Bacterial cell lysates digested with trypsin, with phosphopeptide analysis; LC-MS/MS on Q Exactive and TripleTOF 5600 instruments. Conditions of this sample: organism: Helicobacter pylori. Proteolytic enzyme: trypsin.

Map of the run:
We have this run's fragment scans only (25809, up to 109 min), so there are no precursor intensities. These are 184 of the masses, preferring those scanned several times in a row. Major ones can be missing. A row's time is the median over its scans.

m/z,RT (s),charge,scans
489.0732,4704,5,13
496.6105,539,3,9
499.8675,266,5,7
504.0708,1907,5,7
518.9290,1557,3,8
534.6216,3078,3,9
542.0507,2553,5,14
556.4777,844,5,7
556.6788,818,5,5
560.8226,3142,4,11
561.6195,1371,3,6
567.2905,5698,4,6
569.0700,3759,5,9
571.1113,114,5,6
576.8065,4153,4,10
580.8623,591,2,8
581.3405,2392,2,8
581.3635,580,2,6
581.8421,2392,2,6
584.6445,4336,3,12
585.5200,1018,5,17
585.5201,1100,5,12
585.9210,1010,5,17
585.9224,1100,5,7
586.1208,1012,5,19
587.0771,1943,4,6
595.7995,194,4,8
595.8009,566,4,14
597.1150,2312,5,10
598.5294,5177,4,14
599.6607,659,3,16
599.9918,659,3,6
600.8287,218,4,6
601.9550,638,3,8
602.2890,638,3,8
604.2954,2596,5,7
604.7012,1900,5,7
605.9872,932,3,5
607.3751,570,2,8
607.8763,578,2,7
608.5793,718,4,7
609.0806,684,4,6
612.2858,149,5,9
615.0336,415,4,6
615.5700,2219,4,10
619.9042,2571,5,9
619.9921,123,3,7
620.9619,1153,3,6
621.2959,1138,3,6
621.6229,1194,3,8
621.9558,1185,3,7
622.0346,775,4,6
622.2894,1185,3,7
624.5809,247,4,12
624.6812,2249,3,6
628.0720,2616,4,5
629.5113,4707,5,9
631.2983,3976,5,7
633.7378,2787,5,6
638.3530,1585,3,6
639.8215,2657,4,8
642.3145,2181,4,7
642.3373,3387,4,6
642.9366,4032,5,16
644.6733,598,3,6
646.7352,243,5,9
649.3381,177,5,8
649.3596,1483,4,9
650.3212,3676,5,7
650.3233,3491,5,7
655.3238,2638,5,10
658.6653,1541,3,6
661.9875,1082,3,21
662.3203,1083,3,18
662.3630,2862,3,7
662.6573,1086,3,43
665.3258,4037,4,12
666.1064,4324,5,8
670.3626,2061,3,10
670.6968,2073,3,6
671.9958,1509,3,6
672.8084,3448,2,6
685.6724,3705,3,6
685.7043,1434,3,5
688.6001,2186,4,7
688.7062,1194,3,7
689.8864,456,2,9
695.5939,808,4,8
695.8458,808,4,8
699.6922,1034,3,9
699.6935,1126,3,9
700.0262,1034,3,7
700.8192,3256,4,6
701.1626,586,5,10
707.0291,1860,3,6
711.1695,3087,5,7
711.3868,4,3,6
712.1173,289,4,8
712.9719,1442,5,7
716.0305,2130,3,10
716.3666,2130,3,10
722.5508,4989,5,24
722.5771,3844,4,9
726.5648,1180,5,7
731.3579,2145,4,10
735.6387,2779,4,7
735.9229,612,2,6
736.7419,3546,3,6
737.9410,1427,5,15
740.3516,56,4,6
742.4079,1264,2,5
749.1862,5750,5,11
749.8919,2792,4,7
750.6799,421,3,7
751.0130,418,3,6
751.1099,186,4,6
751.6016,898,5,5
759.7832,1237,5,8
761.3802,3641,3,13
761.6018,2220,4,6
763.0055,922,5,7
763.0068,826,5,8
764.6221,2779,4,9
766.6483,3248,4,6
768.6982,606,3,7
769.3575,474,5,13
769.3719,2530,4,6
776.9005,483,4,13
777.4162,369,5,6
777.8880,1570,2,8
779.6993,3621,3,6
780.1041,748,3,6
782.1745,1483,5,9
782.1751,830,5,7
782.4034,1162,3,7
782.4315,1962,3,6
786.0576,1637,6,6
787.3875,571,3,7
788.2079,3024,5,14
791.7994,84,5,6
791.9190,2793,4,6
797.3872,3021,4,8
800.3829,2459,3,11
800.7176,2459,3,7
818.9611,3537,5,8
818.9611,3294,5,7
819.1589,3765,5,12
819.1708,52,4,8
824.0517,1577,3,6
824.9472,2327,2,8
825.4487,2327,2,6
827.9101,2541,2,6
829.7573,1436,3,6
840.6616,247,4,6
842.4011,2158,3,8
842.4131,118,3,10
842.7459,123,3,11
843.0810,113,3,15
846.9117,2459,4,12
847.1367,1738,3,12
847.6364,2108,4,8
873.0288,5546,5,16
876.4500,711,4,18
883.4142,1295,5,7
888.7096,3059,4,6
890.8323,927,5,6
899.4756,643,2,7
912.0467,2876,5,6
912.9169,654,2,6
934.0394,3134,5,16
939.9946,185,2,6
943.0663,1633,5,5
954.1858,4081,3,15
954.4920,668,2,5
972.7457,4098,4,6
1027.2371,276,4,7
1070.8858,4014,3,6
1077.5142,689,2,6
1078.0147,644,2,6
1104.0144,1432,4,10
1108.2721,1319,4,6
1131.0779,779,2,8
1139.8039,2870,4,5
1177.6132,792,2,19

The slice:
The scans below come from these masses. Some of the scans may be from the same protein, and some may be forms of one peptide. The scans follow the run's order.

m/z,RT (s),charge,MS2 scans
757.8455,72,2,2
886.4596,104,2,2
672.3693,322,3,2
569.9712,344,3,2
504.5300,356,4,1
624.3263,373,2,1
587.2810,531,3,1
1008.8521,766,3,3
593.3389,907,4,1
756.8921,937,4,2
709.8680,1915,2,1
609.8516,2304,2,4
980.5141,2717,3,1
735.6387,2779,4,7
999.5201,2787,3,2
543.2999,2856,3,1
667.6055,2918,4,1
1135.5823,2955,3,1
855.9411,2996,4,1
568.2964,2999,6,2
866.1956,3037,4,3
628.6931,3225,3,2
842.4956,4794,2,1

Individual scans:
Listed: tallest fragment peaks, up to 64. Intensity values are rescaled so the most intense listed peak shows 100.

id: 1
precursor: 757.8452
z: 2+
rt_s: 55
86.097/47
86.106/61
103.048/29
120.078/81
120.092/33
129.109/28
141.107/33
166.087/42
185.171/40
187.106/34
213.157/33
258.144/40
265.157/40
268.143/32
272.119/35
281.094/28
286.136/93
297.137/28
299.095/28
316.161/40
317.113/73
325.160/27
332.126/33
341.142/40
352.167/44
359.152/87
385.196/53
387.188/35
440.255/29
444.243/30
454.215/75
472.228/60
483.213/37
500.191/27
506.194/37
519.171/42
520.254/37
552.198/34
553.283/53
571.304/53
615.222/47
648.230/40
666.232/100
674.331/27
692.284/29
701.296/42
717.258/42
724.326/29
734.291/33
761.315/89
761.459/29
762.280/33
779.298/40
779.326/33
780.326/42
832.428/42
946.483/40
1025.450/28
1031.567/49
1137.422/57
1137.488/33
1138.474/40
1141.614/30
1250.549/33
Match: FSDSNDISVGDLVF 85%
Annotation:
- 166.087: y1
- 265.157: y2
- 666.232: b6
- 779.326: b7
- 1137.488: b11
- 1250.549: b12
- 946.483: y9-H2O
- 332.126: b3-H2O
- 648.230: b6-H2O
- 761.315: b7-H2O
- 762.280: b7-NH3
- 317.113: internal-DSN
- 86.097: immonium L/I
- 120.078: immonium F

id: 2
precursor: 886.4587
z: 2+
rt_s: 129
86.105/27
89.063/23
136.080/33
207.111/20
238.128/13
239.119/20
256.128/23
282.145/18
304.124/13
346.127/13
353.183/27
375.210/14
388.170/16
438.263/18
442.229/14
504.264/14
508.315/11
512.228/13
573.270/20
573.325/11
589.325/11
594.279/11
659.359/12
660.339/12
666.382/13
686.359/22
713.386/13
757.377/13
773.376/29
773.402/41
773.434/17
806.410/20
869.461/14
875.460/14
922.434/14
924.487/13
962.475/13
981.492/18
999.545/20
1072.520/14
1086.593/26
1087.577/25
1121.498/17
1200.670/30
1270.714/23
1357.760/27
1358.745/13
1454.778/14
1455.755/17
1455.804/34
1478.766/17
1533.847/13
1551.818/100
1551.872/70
Match: GYPPSALSLLPQLMER 90%
Annotation:
- 773.402: y6
- 1086.593: y9
- 1270.714: y11
- 1357.760: y12
- 1454.778: y13
- 1551.872: y14
- 573.270: b6
- 686.359: b7
- 773.376: b8
- 999.545: b10
- 869.461: y7-NH3
- 1533.847: y14-H2O
- 256.128: internal-PSA
- 282.145: internal-PPS
- 353.183: internal-PPSA

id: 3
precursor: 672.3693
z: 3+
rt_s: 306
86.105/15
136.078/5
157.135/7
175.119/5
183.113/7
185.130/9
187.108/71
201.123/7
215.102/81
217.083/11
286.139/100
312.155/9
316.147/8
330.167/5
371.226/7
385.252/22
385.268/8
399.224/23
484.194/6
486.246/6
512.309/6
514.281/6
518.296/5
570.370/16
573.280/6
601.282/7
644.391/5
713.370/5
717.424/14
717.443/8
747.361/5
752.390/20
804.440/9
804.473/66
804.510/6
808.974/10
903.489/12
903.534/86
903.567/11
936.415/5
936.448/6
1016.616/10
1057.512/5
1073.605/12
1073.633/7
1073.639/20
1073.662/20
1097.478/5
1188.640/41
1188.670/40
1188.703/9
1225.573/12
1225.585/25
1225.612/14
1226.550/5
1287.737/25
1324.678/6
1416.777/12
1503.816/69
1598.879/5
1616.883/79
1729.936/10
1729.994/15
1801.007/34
Match: DVAILSEVDGIVSFGKPIR 99%
Annotation:
- 175.119: y1
- 385.252: y3
- 570.370: y5
- 717.443: y6
- 804.473: y7
- 903.534: y8
- 1016.616: y9
- 1073.639: y10
- 1188.670: y11
- 1287.737: y12
- 1416.777: y13
- 1503.816: y14
- 1616.883: y15
- 1729.994: y16
- 1801.007: y17
- 215.102: b2
- 286.139: b3
- 399.224: b4
- 512.309: b5
- 1598.879: y15-H2O
- 187.108: a2
- 371.226: a4
- 183.113: internal-LS-H2O
- 201.123: internal-LS
- 217.083: internal-SE
- 312.155: internal-LSE-H2O
- 316.147: internal-SEV
- 330.167: internal-LSE

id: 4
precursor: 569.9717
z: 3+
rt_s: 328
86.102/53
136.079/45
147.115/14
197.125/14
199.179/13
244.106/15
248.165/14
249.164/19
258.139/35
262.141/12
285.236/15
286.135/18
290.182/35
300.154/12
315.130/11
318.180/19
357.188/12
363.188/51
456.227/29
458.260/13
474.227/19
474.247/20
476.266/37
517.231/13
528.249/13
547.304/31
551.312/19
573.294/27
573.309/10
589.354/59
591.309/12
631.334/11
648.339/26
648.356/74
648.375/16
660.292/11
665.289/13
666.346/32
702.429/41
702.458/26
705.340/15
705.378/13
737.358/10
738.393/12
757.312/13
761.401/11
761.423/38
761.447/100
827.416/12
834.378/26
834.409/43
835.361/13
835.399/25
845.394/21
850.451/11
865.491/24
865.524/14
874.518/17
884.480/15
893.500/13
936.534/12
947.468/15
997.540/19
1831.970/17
Match: [Carbamidomethyl]-LFSSVNEIITAIDTK 65%
Annotation:
- 147.115: y1
- 248.165: y2
- 363.188: y3
- 476.266: y4
- 547.304: y5
- 648.356: y6
- 761.447: y7
- 874.518: y8
- 318.180: b2
- 591.309: b5
- 834.409: b7
- 947.468: b8
- 458.260: y4-H2O
- 631.334: y6-NH3
- 474.227: b4-H2O
- 573.309: b5-H2O
- 290.182: a2
- 300.154: internal-AID

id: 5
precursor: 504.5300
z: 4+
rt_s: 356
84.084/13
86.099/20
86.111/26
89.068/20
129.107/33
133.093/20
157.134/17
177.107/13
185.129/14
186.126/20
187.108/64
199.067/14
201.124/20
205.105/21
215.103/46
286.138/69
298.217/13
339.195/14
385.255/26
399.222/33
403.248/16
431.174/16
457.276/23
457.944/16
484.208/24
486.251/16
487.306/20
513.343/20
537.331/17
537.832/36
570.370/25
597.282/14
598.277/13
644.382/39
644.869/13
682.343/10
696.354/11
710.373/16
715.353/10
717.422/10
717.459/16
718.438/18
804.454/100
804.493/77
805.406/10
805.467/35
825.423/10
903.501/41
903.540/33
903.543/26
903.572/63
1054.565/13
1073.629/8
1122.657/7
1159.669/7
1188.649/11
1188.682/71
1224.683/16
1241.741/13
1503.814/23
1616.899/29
The same neutral mass as scan 3, at another charge. Recurring here: that scan's b4, y3, y5, y8, y10, y11, y14 and y15.
Match: DVAILSEVDGIVSFGKPIR 99%
Annotation:
- 385.255: y3
- 513.343: y4
- 570.370: y5
- 903.540: y8
- 1073.629: y10
- 537.331: y10(2+)
- 1188.682: y11
- 644.382: y12(2+)
- 1503.814: y14
- 1616.899: y15
- 215.103: b2
- 286.138: b3
- 399.222: b4
- 710.373: b7-H2O
- 187.108: a2
- 431.174: internal-SEVD

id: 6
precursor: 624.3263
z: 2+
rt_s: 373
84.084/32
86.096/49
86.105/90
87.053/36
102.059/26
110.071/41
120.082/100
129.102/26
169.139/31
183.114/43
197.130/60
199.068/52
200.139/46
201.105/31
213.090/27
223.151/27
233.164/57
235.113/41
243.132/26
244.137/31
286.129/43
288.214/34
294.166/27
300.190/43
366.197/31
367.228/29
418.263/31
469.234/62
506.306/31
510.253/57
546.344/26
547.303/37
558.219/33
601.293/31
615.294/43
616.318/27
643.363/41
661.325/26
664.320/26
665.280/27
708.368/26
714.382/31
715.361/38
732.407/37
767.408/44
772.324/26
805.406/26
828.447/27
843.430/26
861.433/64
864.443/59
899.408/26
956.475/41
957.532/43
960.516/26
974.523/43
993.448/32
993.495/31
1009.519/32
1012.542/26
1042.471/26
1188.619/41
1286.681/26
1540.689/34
Match: unassigned

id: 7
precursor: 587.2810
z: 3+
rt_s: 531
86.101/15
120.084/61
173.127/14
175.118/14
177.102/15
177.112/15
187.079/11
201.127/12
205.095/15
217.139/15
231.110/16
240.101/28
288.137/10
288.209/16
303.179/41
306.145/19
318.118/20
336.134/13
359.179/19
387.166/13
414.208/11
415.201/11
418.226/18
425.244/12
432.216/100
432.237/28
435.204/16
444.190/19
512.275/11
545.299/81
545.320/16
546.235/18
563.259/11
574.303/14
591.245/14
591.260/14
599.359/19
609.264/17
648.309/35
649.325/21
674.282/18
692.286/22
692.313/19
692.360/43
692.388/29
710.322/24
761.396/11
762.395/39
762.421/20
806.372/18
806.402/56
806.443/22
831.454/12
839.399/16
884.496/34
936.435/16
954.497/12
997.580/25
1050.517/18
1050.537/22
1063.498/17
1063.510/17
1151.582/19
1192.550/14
Match: EQFGFTPFNFIEGAR 99%
Annotation:
- 175.118: y1
- 303.179: y3
- 432.216: y4
- 545.299: y5
- 692.360: y6
- 806.402: y7
- 1050.537: y9
- 1151.582: y10
- 609.264: b5
- 710.322: b6
- 414.208: y4-H2O
- 415.201: y4-NH3
- 240.101: b2-H2O
- 387.166: b3-H2O
- 444.190: b4-H2O
- 591.260: b5-H2O
- 692.313: b6-H2O
- 936.435: b8-H2O
- 306.145: internal-GFT

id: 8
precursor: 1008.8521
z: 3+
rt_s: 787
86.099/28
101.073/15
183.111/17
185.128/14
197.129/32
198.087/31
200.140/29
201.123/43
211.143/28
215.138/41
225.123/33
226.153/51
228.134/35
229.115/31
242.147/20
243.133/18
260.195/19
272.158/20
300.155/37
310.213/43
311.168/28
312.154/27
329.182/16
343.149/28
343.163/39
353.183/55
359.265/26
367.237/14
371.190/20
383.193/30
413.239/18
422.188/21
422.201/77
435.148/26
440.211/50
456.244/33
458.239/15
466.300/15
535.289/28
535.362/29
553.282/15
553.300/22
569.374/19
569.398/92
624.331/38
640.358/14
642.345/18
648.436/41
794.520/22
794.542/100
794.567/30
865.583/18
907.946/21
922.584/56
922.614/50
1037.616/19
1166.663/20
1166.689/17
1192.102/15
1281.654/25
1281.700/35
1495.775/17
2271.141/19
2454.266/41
Match: ELQSLALDINIFGDDVDEDGAPKPIVIK 99%
Annotation:
- 260.195: y2
- 359.265: y3
- 569.398: y5
- 794.542: y7
- 865.583: y8
- 922.614: y9
- 1037.616: y10
- 1166.689: y11
- 1281.700: y12
- 1495.775: y14
- 907.946: y17(2+)
- 1192.102: y22(2+)
- 2454.266: y23
- 243.133: b2
- 371.190: b3
- 642.345: b6
- 225.123: b2-H2O
- 353.183: b3-H2O
- 440.211: b4-H2O
- 553.300: b5-H2O
- 624.331: b6-H2O
- 215.138: a2
- 183.111: internal-SL-H2O
- 185.128: internal-LA
- 200.140: internal-IN-CO
- 201.123: internal-SL
- 211.143: internal-PI
- 226.153: internal-PK
- 228.134: internal-IN
- 229.115: internal-LD
- 242.147: internal-LQ
- 272.158: internal-SLA
- 300.155: internal-ALD
- 310.213: internal-PIV
- 311.168: internal-LQS-H2O
- 329.182: internal-LQS
- 413.239: internal-LALD
- 435.148: internal-FGDD
- 456.244: internal-LDIN
- 648.436: internal-PKPIVI
- 86.099: immonium L/I

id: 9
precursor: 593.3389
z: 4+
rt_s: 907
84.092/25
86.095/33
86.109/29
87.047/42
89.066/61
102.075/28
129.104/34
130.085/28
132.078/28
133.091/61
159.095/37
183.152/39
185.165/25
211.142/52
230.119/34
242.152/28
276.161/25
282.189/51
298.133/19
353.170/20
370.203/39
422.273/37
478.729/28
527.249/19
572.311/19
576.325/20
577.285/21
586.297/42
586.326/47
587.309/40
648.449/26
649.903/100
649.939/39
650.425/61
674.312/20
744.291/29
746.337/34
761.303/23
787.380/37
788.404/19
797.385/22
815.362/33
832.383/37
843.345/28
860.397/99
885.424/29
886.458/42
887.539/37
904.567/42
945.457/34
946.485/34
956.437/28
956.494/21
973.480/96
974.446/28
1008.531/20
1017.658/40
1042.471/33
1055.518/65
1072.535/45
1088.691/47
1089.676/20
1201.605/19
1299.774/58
Match: WSERDSVLVPLALQQILFKK 90%
Annotation:
- 648.449: y5
- 904.567: y7
- 1017.658: y8
- 1088.691: y9
- 860.397: b7
- 973.480: b8
- 129.104: y1-H2O
- 130.085: y1-NH3
- 887.539: y7-NH3
- 744.291: b6-NH3
- 478.729: b8-NH3(2+)
- 1055.518: b9-NH3
- 159.095: a1
- 86.095: immonium L/I

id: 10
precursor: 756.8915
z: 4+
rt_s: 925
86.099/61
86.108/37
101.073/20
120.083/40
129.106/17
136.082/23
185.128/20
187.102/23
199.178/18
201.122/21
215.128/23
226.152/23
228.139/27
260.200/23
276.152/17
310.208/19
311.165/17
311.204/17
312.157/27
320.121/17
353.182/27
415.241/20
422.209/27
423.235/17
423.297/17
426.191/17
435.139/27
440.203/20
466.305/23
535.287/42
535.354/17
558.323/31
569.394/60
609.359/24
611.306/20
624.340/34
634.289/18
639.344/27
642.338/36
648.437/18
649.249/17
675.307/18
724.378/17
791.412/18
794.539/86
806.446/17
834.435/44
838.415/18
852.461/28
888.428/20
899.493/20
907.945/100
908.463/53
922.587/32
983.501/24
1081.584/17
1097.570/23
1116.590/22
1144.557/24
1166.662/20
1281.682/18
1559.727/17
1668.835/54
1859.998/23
The same neutral mass as scan 8, in a different charge state, but 2 min later. The peaks in common include that scan's b6, y5, y7, y12 and y17(2+).
Match: ELQSLALDINIFGDDVDEDGAPKPIVIK 90%
Annotation:
- 569.394: y5
- 794.539: y7
- 1166.662: y11
- 1281.682: y12
- 907.945: y17(2+)
- 642.338: b6
- 1097.570: b10
- 310.208: internal-PIV
- 320.121: internal-FGD
- 535.354: internal-PKPIV
- 648.437: internal-PKPIVI

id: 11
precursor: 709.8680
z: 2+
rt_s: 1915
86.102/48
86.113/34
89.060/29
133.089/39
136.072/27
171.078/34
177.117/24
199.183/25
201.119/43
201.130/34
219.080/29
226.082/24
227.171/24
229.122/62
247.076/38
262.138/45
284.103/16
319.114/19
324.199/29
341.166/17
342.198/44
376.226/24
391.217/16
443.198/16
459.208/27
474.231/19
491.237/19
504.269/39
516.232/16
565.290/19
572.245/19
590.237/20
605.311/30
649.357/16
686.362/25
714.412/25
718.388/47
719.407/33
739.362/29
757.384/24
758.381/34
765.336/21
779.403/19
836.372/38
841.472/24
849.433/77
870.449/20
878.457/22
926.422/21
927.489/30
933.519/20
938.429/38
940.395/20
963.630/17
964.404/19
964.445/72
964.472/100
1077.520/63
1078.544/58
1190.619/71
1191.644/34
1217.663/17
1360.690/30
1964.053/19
Match: EVLLDMLTQ[Deamidated]LDK 50%; else EVILDMLTQ[Deamidated]LDK 50%
Annotation for the leading candidate:
- 262.138: y2
- 504.269: y4
- 605.311: y5
- 718.388: y6
- 849.433: y7
- 964.472: y8
- 1190.619: y10
- 229.122: b2
- 342.198: b3
- 474.231: y8-NH3(2+)
- 201.119: a2
- 459.208: internal-TQ[Deamidated]LD

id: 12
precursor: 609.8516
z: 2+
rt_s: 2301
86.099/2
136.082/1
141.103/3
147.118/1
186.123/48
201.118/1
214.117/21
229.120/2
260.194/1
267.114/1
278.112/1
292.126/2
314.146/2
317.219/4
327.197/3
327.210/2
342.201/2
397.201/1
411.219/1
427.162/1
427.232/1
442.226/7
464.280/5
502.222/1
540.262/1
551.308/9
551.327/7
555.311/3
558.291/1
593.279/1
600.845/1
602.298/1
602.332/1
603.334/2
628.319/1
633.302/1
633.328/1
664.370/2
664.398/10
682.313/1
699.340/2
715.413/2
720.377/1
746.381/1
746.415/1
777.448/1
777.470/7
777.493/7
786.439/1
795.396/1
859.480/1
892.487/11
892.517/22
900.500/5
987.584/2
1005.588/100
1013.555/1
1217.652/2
Match: unassigned

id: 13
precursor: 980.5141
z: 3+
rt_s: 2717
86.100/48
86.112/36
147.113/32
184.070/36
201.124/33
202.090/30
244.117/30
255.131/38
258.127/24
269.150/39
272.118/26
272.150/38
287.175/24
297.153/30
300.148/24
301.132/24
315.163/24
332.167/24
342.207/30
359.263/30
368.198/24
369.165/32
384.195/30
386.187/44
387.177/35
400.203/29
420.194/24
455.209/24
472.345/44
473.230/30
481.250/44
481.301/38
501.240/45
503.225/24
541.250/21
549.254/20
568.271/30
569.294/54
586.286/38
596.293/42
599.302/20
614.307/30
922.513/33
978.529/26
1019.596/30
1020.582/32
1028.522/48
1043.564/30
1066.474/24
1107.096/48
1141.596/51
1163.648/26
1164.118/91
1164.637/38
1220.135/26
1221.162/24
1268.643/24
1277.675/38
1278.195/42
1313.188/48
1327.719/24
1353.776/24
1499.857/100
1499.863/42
Match: GGSIADIIQEGWNVPNRIPYASELLVK 90%
Annotation:
- 147.113: y1
- 359.263: y3
- 472.345: y4
- 922.513: y8
- 1019.596: y9
- 1499.857: y13
- 978.529: y17(2+)
- 1107.096: y19(2+)
- 1163.648: y20(2+)
- 1277.675: y22(2+)
- 1313.188: y23(2+)
- 315.163: b4
- 501.240: b6
- 614.307: b7
- 184.070: b3-H2O
- 297.153: b4-H2O
- 368.198: b5-H2O
- 596.293: b7-H2O
- 473.230: a6

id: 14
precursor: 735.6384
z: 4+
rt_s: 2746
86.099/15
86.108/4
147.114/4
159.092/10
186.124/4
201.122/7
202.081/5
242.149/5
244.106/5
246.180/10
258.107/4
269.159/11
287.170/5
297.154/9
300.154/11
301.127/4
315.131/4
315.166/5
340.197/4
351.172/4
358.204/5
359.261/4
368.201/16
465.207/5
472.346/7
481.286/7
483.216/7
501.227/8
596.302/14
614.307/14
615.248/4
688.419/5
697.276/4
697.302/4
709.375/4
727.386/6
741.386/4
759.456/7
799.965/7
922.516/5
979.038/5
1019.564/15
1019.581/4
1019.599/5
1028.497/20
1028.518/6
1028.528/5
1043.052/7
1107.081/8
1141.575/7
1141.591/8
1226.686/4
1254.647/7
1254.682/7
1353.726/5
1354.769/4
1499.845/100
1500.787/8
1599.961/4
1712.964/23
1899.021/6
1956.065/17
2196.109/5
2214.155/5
The same neutral mass as scan 13, at another charge and at about the same time. The peaks in common include that scan's b7, y1, y3, y4, y8, y9, y13 and y19(2+).
Match: GGSIADIIQEGWNVPNRIPYASELLVK 99%
Annotation:
- 147.114: y1
- 246.180: y2
- 359.261: y3
- 472.346: y4
- 688.419: y6
- 759.456: y7
- 922.516: y8
- 1019.581: y9
- 1499.845: y13
- 799.965: y14(2+)
- 1712.964: y15
- 1899.021: y16
- 1956.065: y17
- 1043.052: y18(2+)
- 1107.081: y19(2+)
- 202.081: b3
- 315.166: b4
- 501.227: b6
- 614.307: b7
- 727.386: b8
- 2196.109: y19-NH3
- 297.154: b4-H2O
- 483.216: b6-H2O
- 596.302: b7-H2O
- 709.375: b8-H2O
- 287.170: a4
- 201.122: internal-SI
- 242.149: internal-IQ
- 244.106: internal-GW
- 258.107: internal-QE
- 300.154: internal-IAD
- 301.127: internal-WN
- 368.201: internal-PNR
- 481.286: internal-PNRI
- 159.092: immonium W

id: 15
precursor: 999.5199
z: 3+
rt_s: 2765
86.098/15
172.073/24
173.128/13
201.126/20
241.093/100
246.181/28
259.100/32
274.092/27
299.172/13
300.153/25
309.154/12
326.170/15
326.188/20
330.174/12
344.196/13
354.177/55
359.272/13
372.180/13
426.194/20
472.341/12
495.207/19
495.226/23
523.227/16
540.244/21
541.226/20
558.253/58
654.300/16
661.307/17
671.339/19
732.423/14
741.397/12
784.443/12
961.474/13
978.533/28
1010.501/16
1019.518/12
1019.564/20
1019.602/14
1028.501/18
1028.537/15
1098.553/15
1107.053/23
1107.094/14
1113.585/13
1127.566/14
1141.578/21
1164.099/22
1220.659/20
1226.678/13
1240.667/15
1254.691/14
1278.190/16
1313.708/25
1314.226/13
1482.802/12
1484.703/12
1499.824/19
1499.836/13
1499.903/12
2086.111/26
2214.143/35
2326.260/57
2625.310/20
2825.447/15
Match: [Carbamidomethyl]-GGSIADIIQEGWNVPNRIPYASELLVK 40%
Annotation:
- 246.181: y2
- 359.272: y3
- 472.341: y4
- 1019.564: y9
- 1499.836: y13
- 978.533: y17(2+)
- 1107.094: y19(2+)
- 2326.260: y20
- 172.073: b2
- 259.100: b3
- 558.253: b6
- 671.339: b7
- 1098.553: b11
- 241.093: b3-H2O
- 354.177: b4-H2O
- 540.244: b6-H2O
- 300.153: internal-IAD
- 86.098: immonium L/I

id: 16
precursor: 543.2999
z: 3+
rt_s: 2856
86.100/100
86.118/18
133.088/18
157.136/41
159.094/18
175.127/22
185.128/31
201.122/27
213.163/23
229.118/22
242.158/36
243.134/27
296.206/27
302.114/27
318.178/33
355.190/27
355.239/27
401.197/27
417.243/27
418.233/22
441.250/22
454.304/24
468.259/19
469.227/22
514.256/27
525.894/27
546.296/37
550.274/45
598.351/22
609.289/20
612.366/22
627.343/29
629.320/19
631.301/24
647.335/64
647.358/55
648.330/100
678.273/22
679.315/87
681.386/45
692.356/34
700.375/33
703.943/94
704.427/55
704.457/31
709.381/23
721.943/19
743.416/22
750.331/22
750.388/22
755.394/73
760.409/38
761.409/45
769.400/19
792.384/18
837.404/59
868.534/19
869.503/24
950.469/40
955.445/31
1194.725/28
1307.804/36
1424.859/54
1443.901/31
Match: AGILVWDLITEVNGK 99%
Annotation:
- 318.178: y3
- 417.243: y4
- 546.296: y5
- 647.335: y6
- 760.409: y7
- 355.239: b4
- 454.304: b5
- 755.394: b7
- 629.320: y6-H2O
- 159.094: immonium W

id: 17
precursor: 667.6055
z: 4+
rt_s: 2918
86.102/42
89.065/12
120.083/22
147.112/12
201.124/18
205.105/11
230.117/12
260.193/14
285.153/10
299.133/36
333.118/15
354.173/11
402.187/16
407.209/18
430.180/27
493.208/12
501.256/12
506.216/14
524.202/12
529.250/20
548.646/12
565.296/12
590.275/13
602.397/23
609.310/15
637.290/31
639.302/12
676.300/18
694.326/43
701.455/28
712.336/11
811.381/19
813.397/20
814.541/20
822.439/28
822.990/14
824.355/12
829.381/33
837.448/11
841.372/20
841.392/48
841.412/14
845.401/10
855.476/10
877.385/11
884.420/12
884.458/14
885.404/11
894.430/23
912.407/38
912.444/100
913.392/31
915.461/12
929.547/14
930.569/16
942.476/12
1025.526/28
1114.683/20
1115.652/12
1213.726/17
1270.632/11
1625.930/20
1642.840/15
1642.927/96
Match: TGGNHGIGFAIPSNMVK[Carbamidomethyl]DIVTQLIK 25%; else TGGNHGIGFAIPSNMVKD[Carbamidomethyl]IVTQLIK 10%
Annotation for the leading candidate:
- 147.112: y1
- 260.193: y2
- 602.397: y5
- 701.455: y6
- 814.541: y7
- 1114.683: y9
- 1642.927: y14
- 694.326: b8
- 841.392: b9
- 912.444: b10
- 1025.526: b11
- 506.216: b6-H2O
- 824.355: b9-NH3
- 894.430: b10-H2O
- 813.397: a9
- 299.133: internal-PSN
- 120.083: immonium F

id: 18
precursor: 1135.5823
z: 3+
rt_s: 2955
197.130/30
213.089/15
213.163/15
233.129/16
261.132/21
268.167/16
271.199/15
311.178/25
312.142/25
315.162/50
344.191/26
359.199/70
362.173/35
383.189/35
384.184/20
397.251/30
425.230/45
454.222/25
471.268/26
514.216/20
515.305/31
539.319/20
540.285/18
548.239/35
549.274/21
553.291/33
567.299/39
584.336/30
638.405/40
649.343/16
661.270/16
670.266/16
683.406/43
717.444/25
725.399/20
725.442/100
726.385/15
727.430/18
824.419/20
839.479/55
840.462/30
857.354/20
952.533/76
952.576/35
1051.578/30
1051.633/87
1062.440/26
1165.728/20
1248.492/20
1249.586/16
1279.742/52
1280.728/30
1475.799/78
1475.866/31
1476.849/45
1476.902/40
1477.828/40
Match: GIVSNIVPVADMPYTADGEPVDIVLNPLGVPSR 90%
Annotation:
- 359.199: y3
- 515.305: y5
- 725.442: y7
- 839.479: y8
- 952.576: y9
- 1051.633: y10
- 1279.742: y12
- 1475.866: y14
- 584.336: b6
- 683.406: b7
- 454.222: b5-NH3
- 268.167: internal-PVA
- 362.173: internal-PYT
- 548.239: internal-PYTAD

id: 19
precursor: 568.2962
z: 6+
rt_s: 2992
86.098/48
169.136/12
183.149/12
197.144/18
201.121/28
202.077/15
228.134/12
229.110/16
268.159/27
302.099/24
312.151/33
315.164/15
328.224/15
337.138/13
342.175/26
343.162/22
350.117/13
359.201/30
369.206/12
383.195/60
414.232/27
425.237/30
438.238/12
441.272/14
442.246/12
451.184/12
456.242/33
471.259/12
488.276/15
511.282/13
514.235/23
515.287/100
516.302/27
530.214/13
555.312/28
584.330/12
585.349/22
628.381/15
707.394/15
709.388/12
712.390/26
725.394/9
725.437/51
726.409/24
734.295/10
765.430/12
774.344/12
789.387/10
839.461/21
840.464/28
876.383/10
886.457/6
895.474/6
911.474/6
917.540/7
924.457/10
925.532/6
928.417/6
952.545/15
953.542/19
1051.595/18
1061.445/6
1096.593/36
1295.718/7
The same neutral mass as scan 18, in a different charge state. Shared peaks include scan 18's b6, y3, y7 and y8.
Match: GIVSNIVPVADMPYTADGEPVDIVLNPLGVPSR 90%
Annotation:
- 359.201: y3
- 515.287: y5
- 628.381: y6
- 725.437: y7
- 839.461: y8
- 952.545: y9
- 1051.595: y10
- 471.259: b5
- 584.330: b6
- 342.175: y3-NH3
- 312.151: internal-PVD
- 315.164: internal-SNI
- 414.232: internal-IVSN
- 425.237: internal-PVDI
- 86.098: immonium L/I

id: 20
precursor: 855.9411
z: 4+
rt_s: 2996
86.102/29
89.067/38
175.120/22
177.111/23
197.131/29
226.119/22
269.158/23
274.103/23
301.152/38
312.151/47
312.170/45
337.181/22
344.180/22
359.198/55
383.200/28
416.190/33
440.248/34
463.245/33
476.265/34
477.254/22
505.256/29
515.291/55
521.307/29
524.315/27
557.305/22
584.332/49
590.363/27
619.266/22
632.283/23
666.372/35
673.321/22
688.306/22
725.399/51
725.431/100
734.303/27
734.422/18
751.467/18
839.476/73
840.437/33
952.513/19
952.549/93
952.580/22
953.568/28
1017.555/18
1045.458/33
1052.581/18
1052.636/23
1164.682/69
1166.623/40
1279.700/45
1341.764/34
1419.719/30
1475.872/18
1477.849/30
Compared with scan 19, the neutral mass is about 16.00 Da heavier. The peaks in common include that scan's b6, y3, y5, y7, y8 and y9.
Match: GIVSNIVPVADM[Oxidation]PYTADGEPVDIVLNPLGVPSR 90%
Annotation:
- 175.120: y1
- 359.198: y3
- 515.291: y5
- 725.431: y7
- 839.476: y8
- 952.549: y9
- 1475.872: y14
- 584.332: b6
- 666.372: b7-NH3
- 301.152: internal-VSN

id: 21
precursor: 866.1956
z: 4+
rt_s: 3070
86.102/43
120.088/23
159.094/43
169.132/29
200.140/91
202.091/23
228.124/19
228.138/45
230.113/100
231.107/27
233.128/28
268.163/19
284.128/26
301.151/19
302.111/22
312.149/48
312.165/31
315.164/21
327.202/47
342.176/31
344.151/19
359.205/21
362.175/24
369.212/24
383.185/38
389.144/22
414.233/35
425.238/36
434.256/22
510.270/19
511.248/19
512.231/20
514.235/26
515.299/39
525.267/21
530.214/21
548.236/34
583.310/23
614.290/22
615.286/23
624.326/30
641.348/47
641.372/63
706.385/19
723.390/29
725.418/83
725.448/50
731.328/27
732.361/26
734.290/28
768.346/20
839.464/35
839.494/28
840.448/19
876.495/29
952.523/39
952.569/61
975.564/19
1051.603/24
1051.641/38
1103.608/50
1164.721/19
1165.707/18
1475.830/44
Match: [Carbamidomethyl]-GIVSNIVPVADMPYTADGEPVDIVLNPLGVPSR 40%
Annotation:
- 359.205: y3
- 515.299: y5
- 725.418: y7
- 839.464: y8
- 952.569: y9
- 1051.641: y10
- 1164.721: y11
- 1475.830: y14
- 228.138: b2
- 327.202: b3
- 414.233: b4
- 641.372: b6
- 342.176: y3-NH3
- 510.270: b5-H2O
- 511.248: b5-NH3
- 624.326: b6-NH3
- 723.390: b7-NH3
- 200.140: a2
- 284.128: internal-GEP
- 301.151: internal-VSN
- 362.175: internal-PYT
- 514.235: internal-PVADM
- 548.236: internal-PYTAD

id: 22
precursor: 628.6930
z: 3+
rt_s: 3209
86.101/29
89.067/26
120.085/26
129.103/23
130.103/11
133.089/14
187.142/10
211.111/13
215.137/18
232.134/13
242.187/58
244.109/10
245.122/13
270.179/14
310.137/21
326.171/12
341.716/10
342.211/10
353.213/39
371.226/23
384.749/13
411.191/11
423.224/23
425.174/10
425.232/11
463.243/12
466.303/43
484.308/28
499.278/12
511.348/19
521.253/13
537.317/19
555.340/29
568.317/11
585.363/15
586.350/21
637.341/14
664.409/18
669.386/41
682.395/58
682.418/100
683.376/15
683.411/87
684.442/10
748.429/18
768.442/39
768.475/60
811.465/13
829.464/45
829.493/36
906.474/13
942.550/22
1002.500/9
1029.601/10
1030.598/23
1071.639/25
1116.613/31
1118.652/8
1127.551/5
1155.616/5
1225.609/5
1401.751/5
Match: KAGILVWDLITEVNGKK 60%
Annotation:
- 1116.613: y10
- 1401.751: y12
- 768.475: b7
- 384.749: b7(2+)
- 555.340: b10(2+)
- 129.103: y1-H2O
- 353.213: b4-NH3
- 466.303: b5-NH3
- 768.442: b14-NH3(2+)
- 942.550: precursor(2+)

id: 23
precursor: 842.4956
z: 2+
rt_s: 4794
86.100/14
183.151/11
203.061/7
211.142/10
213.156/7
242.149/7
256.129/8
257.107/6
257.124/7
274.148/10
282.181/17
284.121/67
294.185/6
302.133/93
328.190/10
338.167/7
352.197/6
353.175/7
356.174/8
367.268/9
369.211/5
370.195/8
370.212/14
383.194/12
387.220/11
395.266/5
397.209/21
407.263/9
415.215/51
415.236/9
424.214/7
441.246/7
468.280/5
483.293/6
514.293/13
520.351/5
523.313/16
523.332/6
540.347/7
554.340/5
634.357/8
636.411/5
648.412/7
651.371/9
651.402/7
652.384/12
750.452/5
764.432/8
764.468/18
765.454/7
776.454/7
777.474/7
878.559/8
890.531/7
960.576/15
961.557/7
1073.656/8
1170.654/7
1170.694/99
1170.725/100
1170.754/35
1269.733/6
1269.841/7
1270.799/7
Match: DSVLVPLALQQILFK 99%
Annotation:
- 294.185: y2
- 407.263: y3
- 520.351: y4
- 648.412: y5
- 776.454: y6
- 960.576: y8
- 1073.656: y9
- 1170.725: y10
- 203.061: b2
- 302.133: b3
- 415.215: b4
- 514.293: b5
- 284.121: b3-H2O
- 397.209: b4-H2O
- 890.531: b9-H2O
- 387.220: a4
- 211.142: internal-PL
- 242.149: internal-LQ
- 257.124: internal-QQ
- 282.181: internal-PLA
- 395.266: internal-PLAL
- 441.246: internal-ALQQ
- 483.293: internal-LQQI

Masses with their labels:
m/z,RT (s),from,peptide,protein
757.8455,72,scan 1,FSDSNDISVGDLVF,a variant or close relative of DegQ family serine endoprotease (A0A293VDS8)
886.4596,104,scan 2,GYPPSALSLLPQLMER,fliI
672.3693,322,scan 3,DVAILSEVDGIVSFGKPIR,rpoBC
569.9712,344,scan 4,[Carbamidomethyl]-LFSSVNEIITAIDTK (uncertain),"rpoBC, if the peptide is right"
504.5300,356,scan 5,DVAILSEVDGIVSFGKPIR,rpoBC
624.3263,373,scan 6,not assigned,-
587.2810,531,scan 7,EQFGFTPFNFIEGAR,fliI
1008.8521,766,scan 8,ELQSLALDINIFGDDVDEDGAPKPIVIK,rpoBC
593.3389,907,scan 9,WSERDSVLVPLALQQILFKK,folK
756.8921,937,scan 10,ELQSLALDINIFGDDVDEDGAPKPIVIK,rpoBC
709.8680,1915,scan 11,EVLLDMLTQ[Deamidated]LDK (I or L uncertain),rpoBC
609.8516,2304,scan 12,not assigned,-
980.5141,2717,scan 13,GGSIADIIQEGWNVPNRIPYASELLVK,rpoBC
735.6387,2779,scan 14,GGSIADIIQEGWNVPNRIPYASELLVK,rpoBC
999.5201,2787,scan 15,[Carbamidomethyl]-GGSIADIIQEGWNVPNRIPYASELLVK (only a guess),"rpoBC, if the peptide is right"
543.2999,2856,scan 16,AGILVWDLITEVNGK,DegQ family serine endoprotease (A0A293VDS8)
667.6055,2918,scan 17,TGGNHGIGFAIPSNMVK[Carbamidomethyl]DIVTQLIK (only a guess),"DegQ family serine endoprotease (A0A293VDS8), if the peptide is right"
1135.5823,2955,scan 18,GIVSNIVPVADMPYTADGEPVDIVLNPLGVPSR,rpoBC
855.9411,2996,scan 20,GIVSNIVPVADM[Oxidation]PYTADGEPVDIVLNPLGVPSR,rpoBC
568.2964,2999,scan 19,GIVSNIVPVADMPYTADGEPVDIVLNPLGVPSR,rpoBC
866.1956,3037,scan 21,[Carbamidomethyl]-GIVSNIVPVADMPYTADGEPVDIVLNPLGVPSR (only a guess),"rpoBC, if the peptide is right"
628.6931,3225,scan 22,KAGILVWDLITEVNGKK (uncertain),"DegQ family serine endoprotease (A0A293VDS8), if the peptide is right"
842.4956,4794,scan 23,DSVLVPLALQQILFK,folK

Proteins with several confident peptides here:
- Scans 1 and 16: 2 peptides of DegQ family serine endoprotease (HK440_03025, A0A293VDS8) or of its close relatives. Scans 17 and 22 may belong here too.
- Scans 2 and 7: 2 peptides of Flagellum-specific ATP synthase (fliI, Q9ZJJ3). These scans cover residues 64-78 and 277-292 of its 434 residues.
- Scans 3, 5, 8, 10, 11, 13, 14, 18, 19 and 20: 5 peptides of Bifunctional DNA-directed RNA polymerase subunit beta-beta' (rpoBC, O25806). These scans cover residues 308-319, 1102-1134, 1361-1388, 2422-2448 and 2663-2681 of its 2890 residues. Scans 4, 15 and 21 may belong here too.
- Scans 9 and 23: 2 peptides of 2-amino-4-hydroxy-6-hydroxymethyldihydropteridine pyrophosphokinase (folK, O25680). These scans cover residues 141-160 of its 163 residues.